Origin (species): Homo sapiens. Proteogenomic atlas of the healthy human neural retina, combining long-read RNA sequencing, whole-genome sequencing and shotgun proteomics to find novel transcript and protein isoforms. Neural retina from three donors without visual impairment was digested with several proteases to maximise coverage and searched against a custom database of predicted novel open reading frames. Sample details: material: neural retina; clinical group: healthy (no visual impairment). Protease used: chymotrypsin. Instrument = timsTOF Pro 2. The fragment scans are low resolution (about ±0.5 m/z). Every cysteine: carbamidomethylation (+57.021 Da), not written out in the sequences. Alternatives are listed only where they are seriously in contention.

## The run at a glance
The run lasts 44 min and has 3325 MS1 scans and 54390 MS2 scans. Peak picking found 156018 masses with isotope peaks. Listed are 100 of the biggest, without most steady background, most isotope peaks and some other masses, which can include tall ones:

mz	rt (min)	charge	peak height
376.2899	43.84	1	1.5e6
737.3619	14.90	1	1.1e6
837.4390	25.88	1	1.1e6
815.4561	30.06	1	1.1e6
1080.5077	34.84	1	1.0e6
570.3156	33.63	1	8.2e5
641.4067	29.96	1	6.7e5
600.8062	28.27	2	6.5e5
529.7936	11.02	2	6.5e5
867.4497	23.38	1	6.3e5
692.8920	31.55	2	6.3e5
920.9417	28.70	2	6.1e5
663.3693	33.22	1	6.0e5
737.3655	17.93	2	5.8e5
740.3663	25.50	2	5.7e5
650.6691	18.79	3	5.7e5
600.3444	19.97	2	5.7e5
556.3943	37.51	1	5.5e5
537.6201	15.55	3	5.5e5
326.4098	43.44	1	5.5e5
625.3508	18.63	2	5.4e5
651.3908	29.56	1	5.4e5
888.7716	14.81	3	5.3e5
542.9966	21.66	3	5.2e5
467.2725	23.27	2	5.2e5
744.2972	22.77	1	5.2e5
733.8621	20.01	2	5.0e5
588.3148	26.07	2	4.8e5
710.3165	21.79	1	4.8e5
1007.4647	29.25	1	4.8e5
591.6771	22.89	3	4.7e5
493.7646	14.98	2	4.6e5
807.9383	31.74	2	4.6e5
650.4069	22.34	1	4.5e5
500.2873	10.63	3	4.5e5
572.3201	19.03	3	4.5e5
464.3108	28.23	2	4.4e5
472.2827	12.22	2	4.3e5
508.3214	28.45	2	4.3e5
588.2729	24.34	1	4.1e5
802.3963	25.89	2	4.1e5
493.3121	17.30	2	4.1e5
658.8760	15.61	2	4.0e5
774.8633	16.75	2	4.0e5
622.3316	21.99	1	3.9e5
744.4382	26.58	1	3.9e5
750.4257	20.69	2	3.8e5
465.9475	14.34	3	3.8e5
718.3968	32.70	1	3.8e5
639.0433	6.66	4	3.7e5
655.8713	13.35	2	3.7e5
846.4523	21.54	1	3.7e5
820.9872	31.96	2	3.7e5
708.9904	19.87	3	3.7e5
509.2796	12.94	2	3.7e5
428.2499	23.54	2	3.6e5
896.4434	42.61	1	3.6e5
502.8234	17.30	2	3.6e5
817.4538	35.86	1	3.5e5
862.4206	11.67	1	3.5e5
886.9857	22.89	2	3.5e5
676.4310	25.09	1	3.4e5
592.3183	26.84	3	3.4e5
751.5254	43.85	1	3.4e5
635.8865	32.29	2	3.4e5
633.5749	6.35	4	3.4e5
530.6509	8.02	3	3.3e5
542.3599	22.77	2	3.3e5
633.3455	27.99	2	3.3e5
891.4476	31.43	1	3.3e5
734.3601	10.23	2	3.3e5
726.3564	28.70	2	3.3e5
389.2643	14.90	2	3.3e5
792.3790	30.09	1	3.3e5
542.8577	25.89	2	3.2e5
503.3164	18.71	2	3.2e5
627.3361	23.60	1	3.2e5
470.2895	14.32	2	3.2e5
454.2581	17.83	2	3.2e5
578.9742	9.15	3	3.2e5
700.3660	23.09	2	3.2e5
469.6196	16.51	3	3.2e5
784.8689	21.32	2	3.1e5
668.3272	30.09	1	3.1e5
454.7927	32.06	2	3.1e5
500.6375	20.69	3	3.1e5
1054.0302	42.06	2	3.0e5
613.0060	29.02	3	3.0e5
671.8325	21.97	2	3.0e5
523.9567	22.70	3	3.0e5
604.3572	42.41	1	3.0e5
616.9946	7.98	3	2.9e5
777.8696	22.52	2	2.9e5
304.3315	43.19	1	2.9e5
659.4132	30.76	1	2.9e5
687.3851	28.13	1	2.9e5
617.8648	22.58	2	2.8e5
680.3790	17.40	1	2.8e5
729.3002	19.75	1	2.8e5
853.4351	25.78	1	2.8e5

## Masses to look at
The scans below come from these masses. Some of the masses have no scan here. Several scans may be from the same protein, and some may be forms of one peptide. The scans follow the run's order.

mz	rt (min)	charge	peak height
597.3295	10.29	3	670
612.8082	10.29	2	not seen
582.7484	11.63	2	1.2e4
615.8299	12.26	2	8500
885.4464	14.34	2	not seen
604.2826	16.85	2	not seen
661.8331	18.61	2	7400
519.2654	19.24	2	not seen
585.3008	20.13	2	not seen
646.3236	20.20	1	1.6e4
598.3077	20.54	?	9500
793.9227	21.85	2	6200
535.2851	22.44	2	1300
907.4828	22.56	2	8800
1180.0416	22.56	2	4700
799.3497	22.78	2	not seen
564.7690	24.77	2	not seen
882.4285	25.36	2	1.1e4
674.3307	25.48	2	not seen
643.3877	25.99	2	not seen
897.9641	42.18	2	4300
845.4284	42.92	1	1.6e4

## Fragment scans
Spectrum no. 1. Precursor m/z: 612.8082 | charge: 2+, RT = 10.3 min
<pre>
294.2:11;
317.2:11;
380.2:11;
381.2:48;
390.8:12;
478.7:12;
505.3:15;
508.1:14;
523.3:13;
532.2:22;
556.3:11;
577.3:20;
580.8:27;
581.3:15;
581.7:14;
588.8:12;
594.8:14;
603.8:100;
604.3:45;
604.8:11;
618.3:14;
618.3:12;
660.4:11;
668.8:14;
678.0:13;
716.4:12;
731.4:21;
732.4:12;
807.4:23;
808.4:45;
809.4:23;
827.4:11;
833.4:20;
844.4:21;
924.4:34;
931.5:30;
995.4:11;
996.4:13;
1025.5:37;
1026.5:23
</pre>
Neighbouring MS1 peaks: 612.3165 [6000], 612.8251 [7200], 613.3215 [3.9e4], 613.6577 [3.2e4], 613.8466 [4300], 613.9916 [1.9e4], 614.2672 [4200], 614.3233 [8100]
Fragment annotation:
294.2 y(2)
381.2 y(3)
577.3 y(10)++
603.8 p-H2O++
618.3 b(6)
731.4 b(7)
732.4 b(7) isotope
809.4 y(7)
827.4 b(8)-NH3
844.4 b(8)
924.4 y(8)
931.5 b(9)
1025.5 y(9)
1026.5 y(9) isotope
Rank 1: AKTDSDIISKM(ox)
Reliability: fairly high
Runners-up: none found

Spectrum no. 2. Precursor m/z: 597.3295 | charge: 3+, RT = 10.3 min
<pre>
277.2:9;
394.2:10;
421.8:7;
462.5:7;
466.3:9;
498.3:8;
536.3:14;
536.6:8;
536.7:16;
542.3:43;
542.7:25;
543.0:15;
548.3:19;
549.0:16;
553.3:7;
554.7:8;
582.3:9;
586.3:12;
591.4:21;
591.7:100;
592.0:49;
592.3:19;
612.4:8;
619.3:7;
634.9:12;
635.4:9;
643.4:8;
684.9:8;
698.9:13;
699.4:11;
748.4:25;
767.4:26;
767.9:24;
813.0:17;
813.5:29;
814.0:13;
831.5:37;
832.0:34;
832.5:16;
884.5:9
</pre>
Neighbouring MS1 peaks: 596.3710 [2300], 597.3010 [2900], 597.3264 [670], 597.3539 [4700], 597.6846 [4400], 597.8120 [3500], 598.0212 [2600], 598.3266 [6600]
Fragment annotation:
277.2 y(2)-H2O
394.2 y(3)
498.3 b(4)
542.3 b(13)+++
582.3 y(9)++
591.7 p-H2O+++
634.9 b(10)++
698.9 b(11)++
748.4 b(12)++
767.4 y(12)++
813.0 b(13)++
831.5 y(13)++
884.5 b(7)
Rank 1: KKLQEQEKQQKVEF
Reliability: high
Runners-up: none found

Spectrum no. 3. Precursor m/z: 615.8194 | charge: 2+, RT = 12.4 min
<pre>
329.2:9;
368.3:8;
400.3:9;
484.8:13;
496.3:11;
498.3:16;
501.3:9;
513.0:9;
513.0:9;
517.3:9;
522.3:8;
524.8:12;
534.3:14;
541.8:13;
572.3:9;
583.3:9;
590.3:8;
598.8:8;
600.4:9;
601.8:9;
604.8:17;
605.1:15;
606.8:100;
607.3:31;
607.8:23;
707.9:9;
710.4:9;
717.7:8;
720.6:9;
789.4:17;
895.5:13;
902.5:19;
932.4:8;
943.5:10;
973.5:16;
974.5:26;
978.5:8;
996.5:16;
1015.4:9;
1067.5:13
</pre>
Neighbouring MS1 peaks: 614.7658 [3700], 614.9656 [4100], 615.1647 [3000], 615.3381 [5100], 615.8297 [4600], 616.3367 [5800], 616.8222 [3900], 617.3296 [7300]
Fragment annotation:
329.2 b(3)
400.3 y(4)-H2O
496.3 b(5)-NH3
590.3 y(6)
606.8 p-H2O++
789.4 y(8)
895.5 b(9)-NH3
902.5 y(9)
973.5 y(10)
996.5 b(10)-NH3
1067.5 b(11)-NH3
Rank 1: QEALAKGDVTAQ
Reliability: fairly high
Runners-up: none found

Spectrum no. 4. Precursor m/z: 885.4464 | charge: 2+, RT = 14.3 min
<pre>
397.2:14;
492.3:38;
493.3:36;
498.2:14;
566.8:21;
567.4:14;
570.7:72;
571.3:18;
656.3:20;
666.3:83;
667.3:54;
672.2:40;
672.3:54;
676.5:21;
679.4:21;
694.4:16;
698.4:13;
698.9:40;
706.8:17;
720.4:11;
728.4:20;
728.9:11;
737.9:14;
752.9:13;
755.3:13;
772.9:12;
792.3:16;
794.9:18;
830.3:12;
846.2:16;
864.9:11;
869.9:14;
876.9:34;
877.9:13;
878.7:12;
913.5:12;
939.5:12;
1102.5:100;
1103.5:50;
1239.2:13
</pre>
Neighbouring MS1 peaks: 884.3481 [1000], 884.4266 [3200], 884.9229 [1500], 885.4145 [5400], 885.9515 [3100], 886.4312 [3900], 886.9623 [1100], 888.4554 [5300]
Fragment annotation:
397.2 y(3)
498.2 y(4)
728.4 b(7)
737.9 b(14)++
794.9 b(15)++
913.5 y(8)
Rank 1: KAISEAQESVTKTTNY
Reliability: fairly high
Runners-up: none found

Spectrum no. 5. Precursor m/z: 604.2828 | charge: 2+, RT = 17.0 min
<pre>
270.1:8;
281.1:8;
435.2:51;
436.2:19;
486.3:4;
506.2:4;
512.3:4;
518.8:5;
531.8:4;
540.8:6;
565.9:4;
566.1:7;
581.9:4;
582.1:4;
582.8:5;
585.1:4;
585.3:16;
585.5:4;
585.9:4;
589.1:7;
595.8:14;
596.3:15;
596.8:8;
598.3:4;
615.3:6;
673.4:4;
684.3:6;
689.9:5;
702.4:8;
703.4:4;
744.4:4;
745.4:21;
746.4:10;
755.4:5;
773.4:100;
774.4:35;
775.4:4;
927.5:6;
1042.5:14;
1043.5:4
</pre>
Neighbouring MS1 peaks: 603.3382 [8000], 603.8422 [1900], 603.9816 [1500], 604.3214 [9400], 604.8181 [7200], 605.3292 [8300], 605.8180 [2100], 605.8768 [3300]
Fragment annotation:
270.1 b(2)
281.1 y(2)
435.2 y(4)
436.2 y(4) isotope
486.3 b(4)
506.2 y(5)
598.3 b(5)-NH3
615.3 b(5)
684.3 b(6)-H2O
702.4 b(6)
703.4 b(6) isotope
745.4 a(7)
755.4 b(7)-H2O
773.4 b(7)
774.4 b(7) isotope
927.5 b(9)
1042.5 b(10)
1043.5 b(10) isotope
Rank 1: IRESESAPGDF
Reliability: high
Runners-up: none found

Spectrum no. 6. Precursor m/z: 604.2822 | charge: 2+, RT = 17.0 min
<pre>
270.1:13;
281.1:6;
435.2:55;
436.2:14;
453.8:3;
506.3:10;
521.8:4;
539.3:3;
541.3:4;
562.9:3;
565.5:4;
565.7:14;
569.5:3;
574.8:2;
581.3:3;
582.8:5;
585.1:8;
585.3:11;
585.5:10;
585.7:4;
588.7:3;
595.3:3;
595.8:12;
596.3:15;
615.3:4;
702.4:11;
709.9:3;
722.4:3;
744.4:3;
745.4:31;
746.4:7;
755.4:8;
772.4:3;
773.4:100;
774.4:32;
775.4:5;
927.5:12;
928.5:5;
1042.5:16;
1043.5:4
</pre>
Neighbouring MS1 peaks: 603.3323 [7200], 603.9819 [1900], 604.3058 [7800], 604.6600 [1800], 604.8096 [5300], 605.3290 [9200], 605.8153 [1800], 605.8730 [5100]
The same precursor as scan 5 and at about the same time. The peaks in common include that scan's b(5), b(6), b(7), b(9), b(10), y(2), y(4) and y(5).
Fragment annotation:
270.1 b(2)
281.1 y(2)
435.2 y(4)
436.2 y(4) isotope
506.3 y(5)
595.3 p-H2O++
615.3 b(5)
702.4 b(6)
722.4 y(7)
745.4 a(7)
755.4 b(7)-H2O
773.4 b(7)
774.4 b(7) isotope
927.5 b(9)
928.5 b(9) isotope
1042.5 b(10)
1043.5 b(10) isotope
Rank 1: IRESESAPGDF
Reliability: high
Runners-up: none found

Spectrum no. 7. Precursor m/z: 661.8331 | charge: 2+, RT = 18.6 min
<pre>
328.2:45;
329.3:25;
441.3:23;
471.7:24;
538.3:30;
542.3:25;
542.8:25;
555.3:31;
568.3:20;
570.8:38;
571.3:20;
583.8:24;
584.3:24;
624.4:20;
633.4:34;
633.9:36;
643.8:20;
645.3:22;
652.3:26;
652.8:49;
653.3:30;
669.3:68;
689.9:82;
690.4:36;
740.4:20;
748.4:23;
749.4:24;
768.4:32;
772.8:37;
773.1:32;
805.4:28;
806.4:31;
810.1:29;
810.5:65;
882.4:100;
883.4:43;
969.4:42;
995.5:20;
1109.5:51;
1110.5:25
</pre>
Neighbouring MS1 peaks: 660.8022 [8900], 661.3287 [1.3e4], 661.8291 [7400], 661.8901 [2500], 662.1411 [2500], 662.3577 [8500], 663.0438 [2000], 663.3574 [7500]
Fragment annotation:
328.2 b(3)
441.3 b(4)
538.3 b(5)-NH3
555.3 b(5)
568.3 y(4)
571.3 b(10)++
652.3 y(5)-NH3
652.8 p-H2O++
669.3 y(5)
768.4 y(6)
882.4 y(7)
883.4 y(7) isotope
995.5 y(8)
1109.5 y(9)
1110.5 y(9) isotope
Rank 1: VNNLNVTEEKY
Reliability: high
Runners-up: none found

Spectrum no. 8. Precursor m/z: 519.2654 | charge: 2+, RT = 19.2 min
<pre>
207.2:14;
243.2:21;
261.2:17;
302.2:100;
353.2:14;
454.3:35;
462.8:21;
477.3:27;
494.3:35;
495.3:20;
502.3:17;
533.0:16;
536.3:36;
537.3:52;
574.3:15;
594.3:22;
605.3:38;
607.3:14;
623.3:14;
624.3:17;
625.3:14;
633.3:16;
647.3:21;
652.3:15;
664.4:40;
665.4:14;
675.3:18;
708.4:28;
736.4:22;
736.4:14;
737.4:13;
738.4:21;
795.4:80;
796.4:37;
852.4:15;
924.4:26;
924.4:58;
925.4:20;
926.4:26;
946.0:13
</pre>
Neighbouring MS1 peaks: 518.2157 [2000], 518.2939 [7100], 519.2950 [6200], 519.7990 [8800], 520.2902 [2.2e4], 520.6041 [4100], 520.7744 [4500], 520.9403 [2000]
Fragment annotation:
243.2 b(2)
302.2 y(2)
462.8 y(7)++
502.3 b(4)
536.3 y(4)
647.3 y(5)-NH3
664.4 y(5)
665.4 y(5) isotope
708.4 a(6)
736.4 b(6)
795.4 y(6)
796.4 y(6) isotope
924.4 y(7)
925.4 y(7) isotope
Rank 1: IEMKPHPW
Reliability: high
Runners-up: none found

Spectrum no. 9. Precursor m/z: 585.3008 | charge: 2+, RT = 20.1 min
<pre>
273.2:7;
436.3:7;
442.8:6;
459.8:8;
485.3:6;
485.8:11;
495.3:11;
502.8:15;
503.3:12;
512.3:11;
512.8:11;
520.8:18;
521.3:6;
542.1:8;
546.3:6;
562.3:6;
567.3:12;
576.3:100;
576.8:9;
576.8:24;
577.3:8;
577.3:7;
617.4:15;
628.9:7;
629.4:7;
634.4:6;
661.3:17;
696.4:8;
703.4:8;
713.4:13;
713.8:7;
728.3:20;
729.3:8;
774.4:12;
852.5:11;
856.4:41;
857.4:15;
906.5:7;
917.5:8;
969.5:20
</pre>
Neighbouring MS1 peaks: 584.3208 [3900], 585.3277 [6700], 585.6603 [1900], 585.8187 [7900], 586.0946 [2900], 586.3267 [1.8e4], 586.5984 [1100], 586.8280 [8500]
Fragment annotation:
485.3 y(8)++
502.8 b(9)++
520.8 y(9)++
576.3 p-H2O++
696.4 b(6)-NH3
713.4 b(6)
728.3 y(6)
729.3 y(6) isotope
856.4 y(7)
857.4 y(7) isotope
917.5 b(8)
969.5 y(8)
Rank 1: EAIKRDFGSF
Reliability: high
Runners-up: none found

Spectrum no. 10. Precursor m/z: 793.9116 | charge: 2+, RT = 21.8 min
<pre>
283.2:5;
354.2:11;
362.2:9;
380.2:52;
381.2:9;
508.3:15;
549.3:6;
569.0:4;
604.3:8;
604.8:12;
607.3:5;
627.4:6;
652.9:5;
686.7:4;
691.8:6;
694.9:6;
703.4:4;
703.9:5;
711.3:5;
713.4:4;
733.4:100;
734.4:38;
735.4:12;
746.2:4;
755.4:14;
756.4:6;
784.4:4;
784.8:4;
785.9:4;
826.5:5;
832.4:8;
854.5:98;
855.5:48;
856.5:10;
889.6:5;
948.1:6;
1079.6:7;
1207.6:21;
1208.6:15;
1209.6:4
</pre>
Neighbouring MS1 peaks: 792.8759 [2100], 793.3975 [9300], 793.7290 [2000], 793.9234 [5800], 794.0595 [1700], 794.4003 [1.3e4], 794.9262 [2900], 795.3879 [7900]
Fragment annotation:
283.2 y(2)
362.2 y(3)-H2O
380.2 y(3)
381.2 y(3) isotope
508.3 y(4)
604.3 b(10)++
627.4 b(5)
652.9 b(11)++
703.4 b(12)++
733.4 y(6)
734.4 y(6) isotope
755.4 b(6)
756.4 b(6) isotope
784.8 p-H2O++
826.5 a(7)
832.4 y(7)
854.5 b(7)
855.5 b(7) isotope
1079.6 b(9)
1207.6 b(10)
1208.6 b(10) isotope
Rank 1: LRDIEQVPQQPTY
Reliability: high
Runners-up: none found

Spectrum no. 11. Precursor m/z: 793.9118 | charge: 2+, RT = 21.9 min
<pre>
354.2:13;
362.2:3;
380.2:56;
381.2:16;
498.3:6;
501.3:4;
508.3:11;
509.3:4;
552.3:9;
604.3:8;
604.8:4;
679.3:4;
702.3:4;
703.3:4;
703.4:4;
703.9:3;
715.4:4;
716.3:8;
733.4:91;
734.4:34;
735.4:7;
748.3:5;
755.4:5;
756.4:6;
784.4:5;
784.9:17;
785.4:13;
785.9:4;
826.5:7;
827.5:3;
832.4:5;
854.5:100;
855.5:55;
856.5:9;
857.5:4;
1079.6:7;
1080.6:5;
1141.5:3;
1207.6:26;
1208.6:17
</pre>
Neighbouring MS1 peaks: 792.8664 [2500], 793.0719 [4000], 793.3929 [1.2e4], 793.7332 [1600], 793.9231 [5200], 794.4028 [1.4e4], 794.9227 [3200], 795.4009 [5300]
The same precursor as scan 10 and at about the same time. Recurring here: that scan's b(7), b(9), b(10), b(10)++, y(3), y(4), y(6) and y(7).
Fragment annotation:
362.2 y(3)-H2O
380.2 y(3)
381.2 y(3) isotope
498.3 b(4)
508.3 y(4)
509.3 y(4) isotope
604.3 b(10)++
715.4 y(6)-H2O
716.3 y(6)-NH3
733.4 y(6)
734.4 y(6) isotope
755.4 b(6)
784.9 p-H2O++
826.5 a(7)
832.4 y(7)
854.5 b(7)
855.5 b(7) isotope
1079.6 b(9)
1080.6 b(9) isotope
1207.6 b(10)
1208.6 b(10) isotope
Rank 1: LRDIEQVPQQPTY
Reliability: high
Runners-up: none found

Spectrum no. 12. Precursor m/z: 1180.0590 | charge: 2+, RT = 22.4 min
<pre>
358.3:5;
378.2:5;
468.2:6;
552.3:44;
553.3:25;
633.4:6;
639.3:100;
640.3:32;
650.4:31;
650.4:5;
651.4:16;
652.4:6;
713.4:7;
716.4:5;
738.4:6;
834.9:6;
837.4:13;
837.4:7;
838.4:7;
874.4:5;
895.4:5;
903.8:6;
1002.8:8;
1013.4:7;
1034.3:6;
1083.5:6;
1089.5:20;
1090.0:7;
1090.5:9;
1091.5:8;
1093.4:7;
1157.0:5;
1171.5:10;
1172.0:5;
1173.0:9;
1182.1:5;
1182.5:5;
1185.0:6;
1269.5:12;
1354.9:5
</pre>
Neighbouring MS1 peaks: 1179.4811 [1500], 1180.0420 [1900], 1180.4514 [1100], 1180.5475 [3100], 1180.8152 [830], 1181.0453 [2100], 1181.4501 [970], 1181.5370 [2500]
Fragment annotation:
552.3 y(5)
639.3 y(6)
640.3 y(6) isotope
738.4 y(7)
837.4 y(8)
1013.4 b(9)
1089.5 b(21)++
1090.5 y(11)
1091.5 y(11) isotope
1269.5 b(11)
Rank 1: AQRQEEEAAQQGPVVVSPASDY
Reliability: fairly high
Runners-up: none found

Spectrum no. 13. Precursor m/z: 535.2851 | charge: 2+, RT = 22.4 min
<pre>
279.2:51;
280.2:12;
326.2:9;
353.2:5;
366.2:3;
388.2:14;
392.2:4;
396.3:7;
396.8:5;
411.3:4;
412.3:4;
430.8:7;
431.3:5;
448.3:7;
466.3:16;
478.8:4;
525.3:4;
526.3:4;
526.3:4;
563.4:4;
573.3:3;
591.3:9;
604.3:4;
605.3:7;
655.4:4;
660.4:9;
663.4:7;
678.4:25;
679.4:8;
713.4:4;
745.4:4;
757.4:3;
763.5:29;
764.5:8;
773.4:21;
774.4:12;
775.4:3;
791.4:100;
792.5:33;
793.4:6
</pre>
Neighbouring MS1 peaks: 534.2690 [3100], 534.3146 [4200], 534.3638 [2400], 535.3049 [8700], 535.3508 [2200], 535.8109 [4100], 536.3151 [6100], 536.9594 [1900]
Fragment annotation:
279.2 y(2)
353.2 b(3)
392.2 y(3)
448.3 b(4)-H2O
466.3 b(4)
563.4 b(5)
604.3 y(5)
660.4 b(6)-H2O
678.4 b(6)
679.4 b(6) isotope
763.5 a(7)
773.4 b(7)-H2O
791.4 b(7)
792.5 b(7) isotope
Rank 1: KHSLPDLPY
Reliability: high
Runners-up: none found

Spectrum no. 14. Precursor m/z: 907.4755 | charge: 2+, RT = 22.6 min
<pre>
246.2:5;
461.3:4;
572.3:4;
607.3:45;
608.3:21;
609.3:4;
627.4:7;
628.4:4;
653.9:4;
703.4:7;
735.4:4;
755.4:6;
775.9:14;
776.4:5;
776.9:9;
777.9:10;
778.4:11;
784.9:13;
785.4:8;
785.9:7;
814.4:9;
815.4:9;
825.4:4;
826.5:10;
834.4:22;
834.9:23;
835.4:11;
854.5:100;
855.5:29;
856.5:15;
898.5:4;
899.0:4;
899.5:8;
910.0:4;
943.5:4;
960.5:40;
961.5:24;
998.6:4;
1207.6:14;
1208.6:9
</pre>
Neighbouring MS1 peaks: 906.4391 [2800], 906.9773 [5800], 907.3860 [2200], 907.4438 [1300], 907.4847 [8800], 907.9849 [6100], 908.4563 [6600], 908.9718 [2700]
Against scan 11, the neutral mass is about 227.13 Da heavier. Recurring here: that scan's b(6), b(7) and b(10). Shifted by that mass: scan 11's y(3) to 607.3 (y(5) here), y(4) to 735.4 (y(6) here), y(6) to 960.5 (y(8) here).
Fragment annotation:
246.2 y(2)
607.3 y(5)
608.3 y(5) isotope
627.4 b(5)
628.4 b(5) isotope
703.4 b(12)++
735.4 y(6)
755.4 b(6)
784.9 b(13)++
826.5 a(7)
834.4 b(14)++
854.5 b(7)
855.5 b(7) isotope
898.5 p-H2O++
943.5 y(8)-NH3
960.5 y(8)
961.5 y(8) isotope
1207.6 b(10)
1208.6 b(10) isotope
Rank 1: LRDIEQVPQQPTYVQ
Reliability: high
Runners-up: none found

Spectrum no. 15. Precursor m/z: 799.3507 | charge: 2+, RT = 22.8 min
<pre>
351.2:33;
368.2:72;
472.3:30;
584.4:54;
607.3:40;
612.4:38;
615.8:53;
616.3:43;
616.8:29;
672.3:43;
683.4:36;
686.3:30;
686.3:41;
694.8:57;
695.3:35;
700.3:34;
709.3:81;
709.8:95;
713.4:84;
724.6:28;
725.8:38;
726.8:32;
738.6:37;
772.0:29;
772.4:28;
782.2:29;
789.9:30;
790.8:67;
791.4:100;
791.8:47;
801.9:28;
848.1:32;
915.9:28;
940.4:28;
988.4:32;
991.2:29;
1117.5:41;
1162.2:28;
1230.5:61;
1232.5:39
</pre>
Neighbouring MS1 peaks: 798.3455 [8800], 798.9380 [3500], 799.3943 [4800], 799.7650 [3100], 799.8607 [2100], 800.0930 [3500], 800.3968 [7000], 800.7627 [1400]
Fragment annotation:
368.2 y(2)
584.4 b(5)
713.4 b(6)
988.4 b(8)
1230.5 b(10)
Rank 1: KVLNEECDQNWY
Reliability: fairly high
Runners-up: none found

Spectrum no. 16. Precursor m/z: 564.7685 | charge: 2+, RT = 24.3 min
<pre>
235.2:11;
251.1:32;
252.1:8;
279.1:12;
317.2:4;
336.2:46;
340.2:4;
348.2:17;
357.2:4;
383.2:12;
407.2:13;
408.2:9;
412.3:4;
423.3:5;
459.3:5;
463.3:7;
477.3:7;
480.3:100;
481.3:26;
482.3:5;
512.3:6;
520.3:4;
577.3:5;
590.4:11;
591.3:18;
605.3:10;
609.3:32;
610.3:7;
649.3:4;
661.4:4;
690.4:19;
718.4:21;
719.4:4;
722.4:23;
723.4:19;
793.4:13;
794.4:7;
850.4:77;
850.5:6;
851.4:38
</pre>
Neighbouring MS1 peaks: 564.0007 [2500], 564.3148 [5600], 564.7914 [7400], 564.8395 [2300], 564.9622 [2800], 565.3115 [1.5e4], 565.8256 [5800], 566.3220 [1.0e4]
Fragment annotation:
251.1 a(2)
279.1 b(2)
336.2 b(3)
383.2 y(3)
407.2 b(4)
463.3 y(4)-NH3
480.3 y(4)
481.3 y(4) isotope
520.3 b(5)
591.3 y(5)-H2O
609.3 y(5)
610.3 y(5) isotope
649.3 b(6)
718.4 a(7)
722.4 y(6)
793.4 y(7)
794.4 y(7) isotope
850.4 y(8)
Rank 1: DYGALEPHIN
Reliability: high
Runners-up: none found

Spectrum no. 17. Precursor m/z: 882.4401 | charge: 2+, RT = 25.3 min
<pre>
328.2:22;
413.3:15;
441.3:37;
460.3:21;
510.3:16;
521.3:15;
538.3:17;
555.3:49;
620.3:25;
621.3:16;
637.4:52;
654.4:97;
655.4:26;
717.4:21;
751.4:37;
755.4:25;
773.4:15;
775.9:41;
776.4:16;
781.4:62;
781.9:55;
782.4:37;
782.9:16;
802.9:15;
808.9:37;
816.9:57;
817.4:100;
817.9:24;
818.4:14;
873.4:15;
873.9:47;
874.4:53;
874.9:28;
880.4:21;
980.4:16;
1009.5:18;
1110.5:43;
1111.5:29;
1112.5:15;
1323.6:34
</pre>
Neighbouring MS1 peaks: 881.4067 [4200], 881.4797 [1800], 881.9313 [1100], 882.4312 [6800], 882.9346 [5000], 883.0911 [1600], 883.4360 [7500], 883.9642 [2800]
Against scan 7, this peptide measures about 441.21 Da heavier. Shared peaks include that scan's b(3), b(4) and b(5). Shifted by that mass: that scan's y(4) to 1009.5 (y(8) here), y(5) to 1110.5 (y(9) here), y(7) to 1323.6 (y(11) here).
Fragment annotation:
328.2 b(3)
413.3 a(4)
441.3 b(4)
460.3 y(4)
538.3 b(5)-NH3
555.3 b(5)
637.4 b(6)-NH3
654.4 b(6)
655.4 b(6) isotope
751.4 y(6)
755.4 b(7)
775.9 y(13)++
781.4 b(13)++
816.9 b(14)++
873.9 p-H2O++
880.4 y(7)
1009.5 y(8)
1110.5 y(9)
1111.5 y(9) isotope
1323.6 y(11)
Rank 1: VNNLNVTEEKYQEAL
Reliability: high
Runners-up: none found

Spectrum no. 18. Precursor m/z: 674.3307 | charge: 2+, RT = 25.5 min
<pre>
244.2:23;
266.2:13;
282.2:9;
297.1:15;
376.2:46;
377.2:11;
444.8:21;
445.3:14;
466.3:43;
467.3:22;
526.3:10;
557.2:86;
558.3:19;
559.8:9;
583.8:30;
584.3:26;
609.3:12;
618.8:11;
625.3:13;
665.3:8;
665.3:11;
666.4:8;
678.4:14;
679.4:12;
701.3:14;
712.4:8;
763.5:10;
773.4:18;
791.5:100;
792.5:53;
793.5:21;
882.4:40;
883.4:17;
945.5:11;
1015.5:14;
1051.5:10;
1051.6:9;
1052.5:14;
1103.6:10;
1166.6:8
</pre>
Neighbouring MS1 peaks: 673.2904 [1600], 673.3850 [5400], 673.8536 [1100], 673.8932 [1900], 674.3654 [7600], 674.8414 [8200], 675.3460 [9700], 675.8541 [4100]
Compared with scan 13, the neutral mass is about 278.09 Da heavier. Shared peaks include scan 13's b(4), b(6) and b(7). Moved by the same mass: that scan's y(2) to 557.2 (y(4) here), y(5) to 882.4 (y(7) here).
Fragment annotation:
266.2 b(2)
282.2 b(5)++
297.1 y(2)
444.8 b(8)++
466.3 b(4)
526.3 b(9)++
557.2 y(4)
558.3 y(4) isotope
583.8 b(10)++
665.3 p-H2O++
678.4 b(6)
763.5 a(7)
773.4 b(7)-H2O
791.5 b(7)
792.5 b(7) isotope
882.4 y(7)
883.4 y(7) isotope
1051.5 b(9)
1166.6 b(10)
Rank 1: KHSLPDLPYDY
Reliability: high
Runners-up: none found

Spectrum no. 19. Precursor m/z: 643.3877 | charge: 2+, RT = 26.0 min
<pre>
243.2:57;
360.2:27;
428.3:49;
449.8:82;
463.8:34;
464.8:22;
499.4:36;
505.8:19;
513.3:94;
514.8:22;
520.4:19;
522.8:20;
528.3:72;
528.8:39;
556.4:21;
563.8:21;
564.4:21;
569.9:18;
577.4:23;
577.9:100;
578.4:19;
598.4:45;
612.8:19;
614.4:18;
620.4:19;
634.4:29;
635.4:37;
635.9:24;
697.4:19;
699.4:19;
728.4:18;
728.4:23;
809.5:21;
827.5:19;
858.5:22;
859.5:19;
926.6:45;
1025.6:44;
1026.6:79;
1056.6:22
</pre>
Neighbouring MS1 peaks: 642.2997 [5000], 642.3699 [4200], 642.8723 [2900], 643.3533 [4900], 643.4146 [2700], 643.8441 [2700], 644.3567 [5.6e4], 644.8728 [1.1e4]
Fragment annotation:
360.2 y(3)
428.3 b(4)
463.8 b(9)++
513.3 b(10)++
577.9 b(11)++
634.4 p-H2O++
728.4 b(7)
809.5 b(8)-H2O
827.5 b(8)
858.5 y(8)
926.6 b(9)
1025.6 b(10)
Rank 1: KSLVGKDVVVEL
Reliability: fairly high
Runners-up: none found

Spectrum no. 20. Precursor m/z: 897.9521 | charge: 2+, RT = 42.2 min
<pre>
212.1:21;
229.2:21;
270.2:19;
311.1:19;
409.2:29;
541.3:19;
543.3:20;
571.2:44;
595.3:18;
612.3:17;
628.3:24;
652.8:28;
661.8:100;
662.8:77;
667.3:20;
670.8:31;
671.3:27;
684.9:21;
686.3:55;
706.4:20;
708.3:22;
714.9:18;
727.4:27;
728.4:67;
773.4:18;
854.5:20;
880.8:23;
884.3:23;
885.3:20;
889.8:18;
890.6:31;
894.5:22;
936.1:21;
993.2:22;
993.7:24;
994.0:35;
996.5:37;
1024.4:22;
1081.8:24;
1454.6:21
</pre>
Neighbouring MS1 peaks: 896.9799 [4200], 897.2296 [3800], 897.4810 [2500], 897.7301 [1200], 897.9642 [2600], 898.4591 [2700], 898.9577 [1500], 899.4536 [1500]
Fragment annotation:
212.1 y(2)-NH3
229.2 y(2)
311.1 b(3)-H2O
543.3 a(5)
571.2 b(5)
595.3 y(6)-H2O
686.3 b(6)
996.5 a(9)
1024.4 b(9)
Rank 1: ACPNQDPLQGTTGLIPL
Reliability: fairly high
Runners-up: none found

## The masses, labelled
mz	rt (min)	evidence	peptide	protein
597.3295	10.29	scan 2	KKLQEQEKQQKVEF	SPAG7
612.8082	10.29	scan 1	AKTDSDIISKM(ox)	-
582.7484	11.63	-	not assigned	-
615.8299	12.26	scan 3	QEALAKGDVTAQ	SOD2
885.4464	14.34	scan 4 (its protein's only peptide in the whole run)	KAISEAQESVTKTTNY	ZC3H14 (rests on one peptide)
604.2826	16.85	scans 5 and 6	IRESESAPGDF	GRB2
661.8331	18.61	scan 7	VNNLNVTEEKY	SOD2
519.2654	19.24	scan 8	IEMKPHPW	GRB2
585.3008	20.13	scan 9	EAIKRDFGSF	SOD2
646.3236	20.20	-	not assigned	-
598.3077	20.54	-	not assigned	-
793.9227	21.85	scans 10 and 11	LRDIEQVPQQPTY	GRB2
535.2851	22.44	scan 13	KHSLPDLPY	SOD2
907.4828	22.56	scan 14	LRDIEQVPQQPTYVQ	GRB2
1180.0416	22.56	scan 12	AQRQEEEAAQQGPVVVSPASDY	SPAG7
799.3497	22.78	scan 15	KVLNEECDQNWY	GRB2
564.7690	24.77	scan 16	DYGALEPHIN	SOD2
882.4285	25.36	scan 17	VNNLNVTEEKYQEAL	SOD2
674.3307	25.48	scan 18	KHSLPDLPYDY	SOD2
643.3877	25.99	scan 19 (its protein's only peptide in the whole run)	KSLVGKDVVVEL	LSM2 (rests on one peptide)
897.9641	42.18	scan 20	ACPNQDPLQGTTGLIPL	SOD2
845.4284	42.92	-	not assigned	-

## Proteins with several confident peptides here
- Scans 2 and 12: 2 peptides of Sperm-associated antigen 7 (SPAG7, O75391). These scans cover residues 35-48 and 142-163 of its 227 residues.
- Scans 3, 7, 9, 13, 16, 17, 18 and 20: 8 peptides of Superoxide dismutase [Mn], mitochondrial (SOD2, P04179). These scans cover residues 25-43, 59-81, 119-128 and 163-179 of its 222 residues.
- Scans 5, 6, 8, 10, 11, 14 and 15: 5 peptides of Growth factor receptor-bound protein 2 (GRB2, P62993). These scans cover residues 26-37, 53-60, 85-95 and 148-162 of its 217 residues.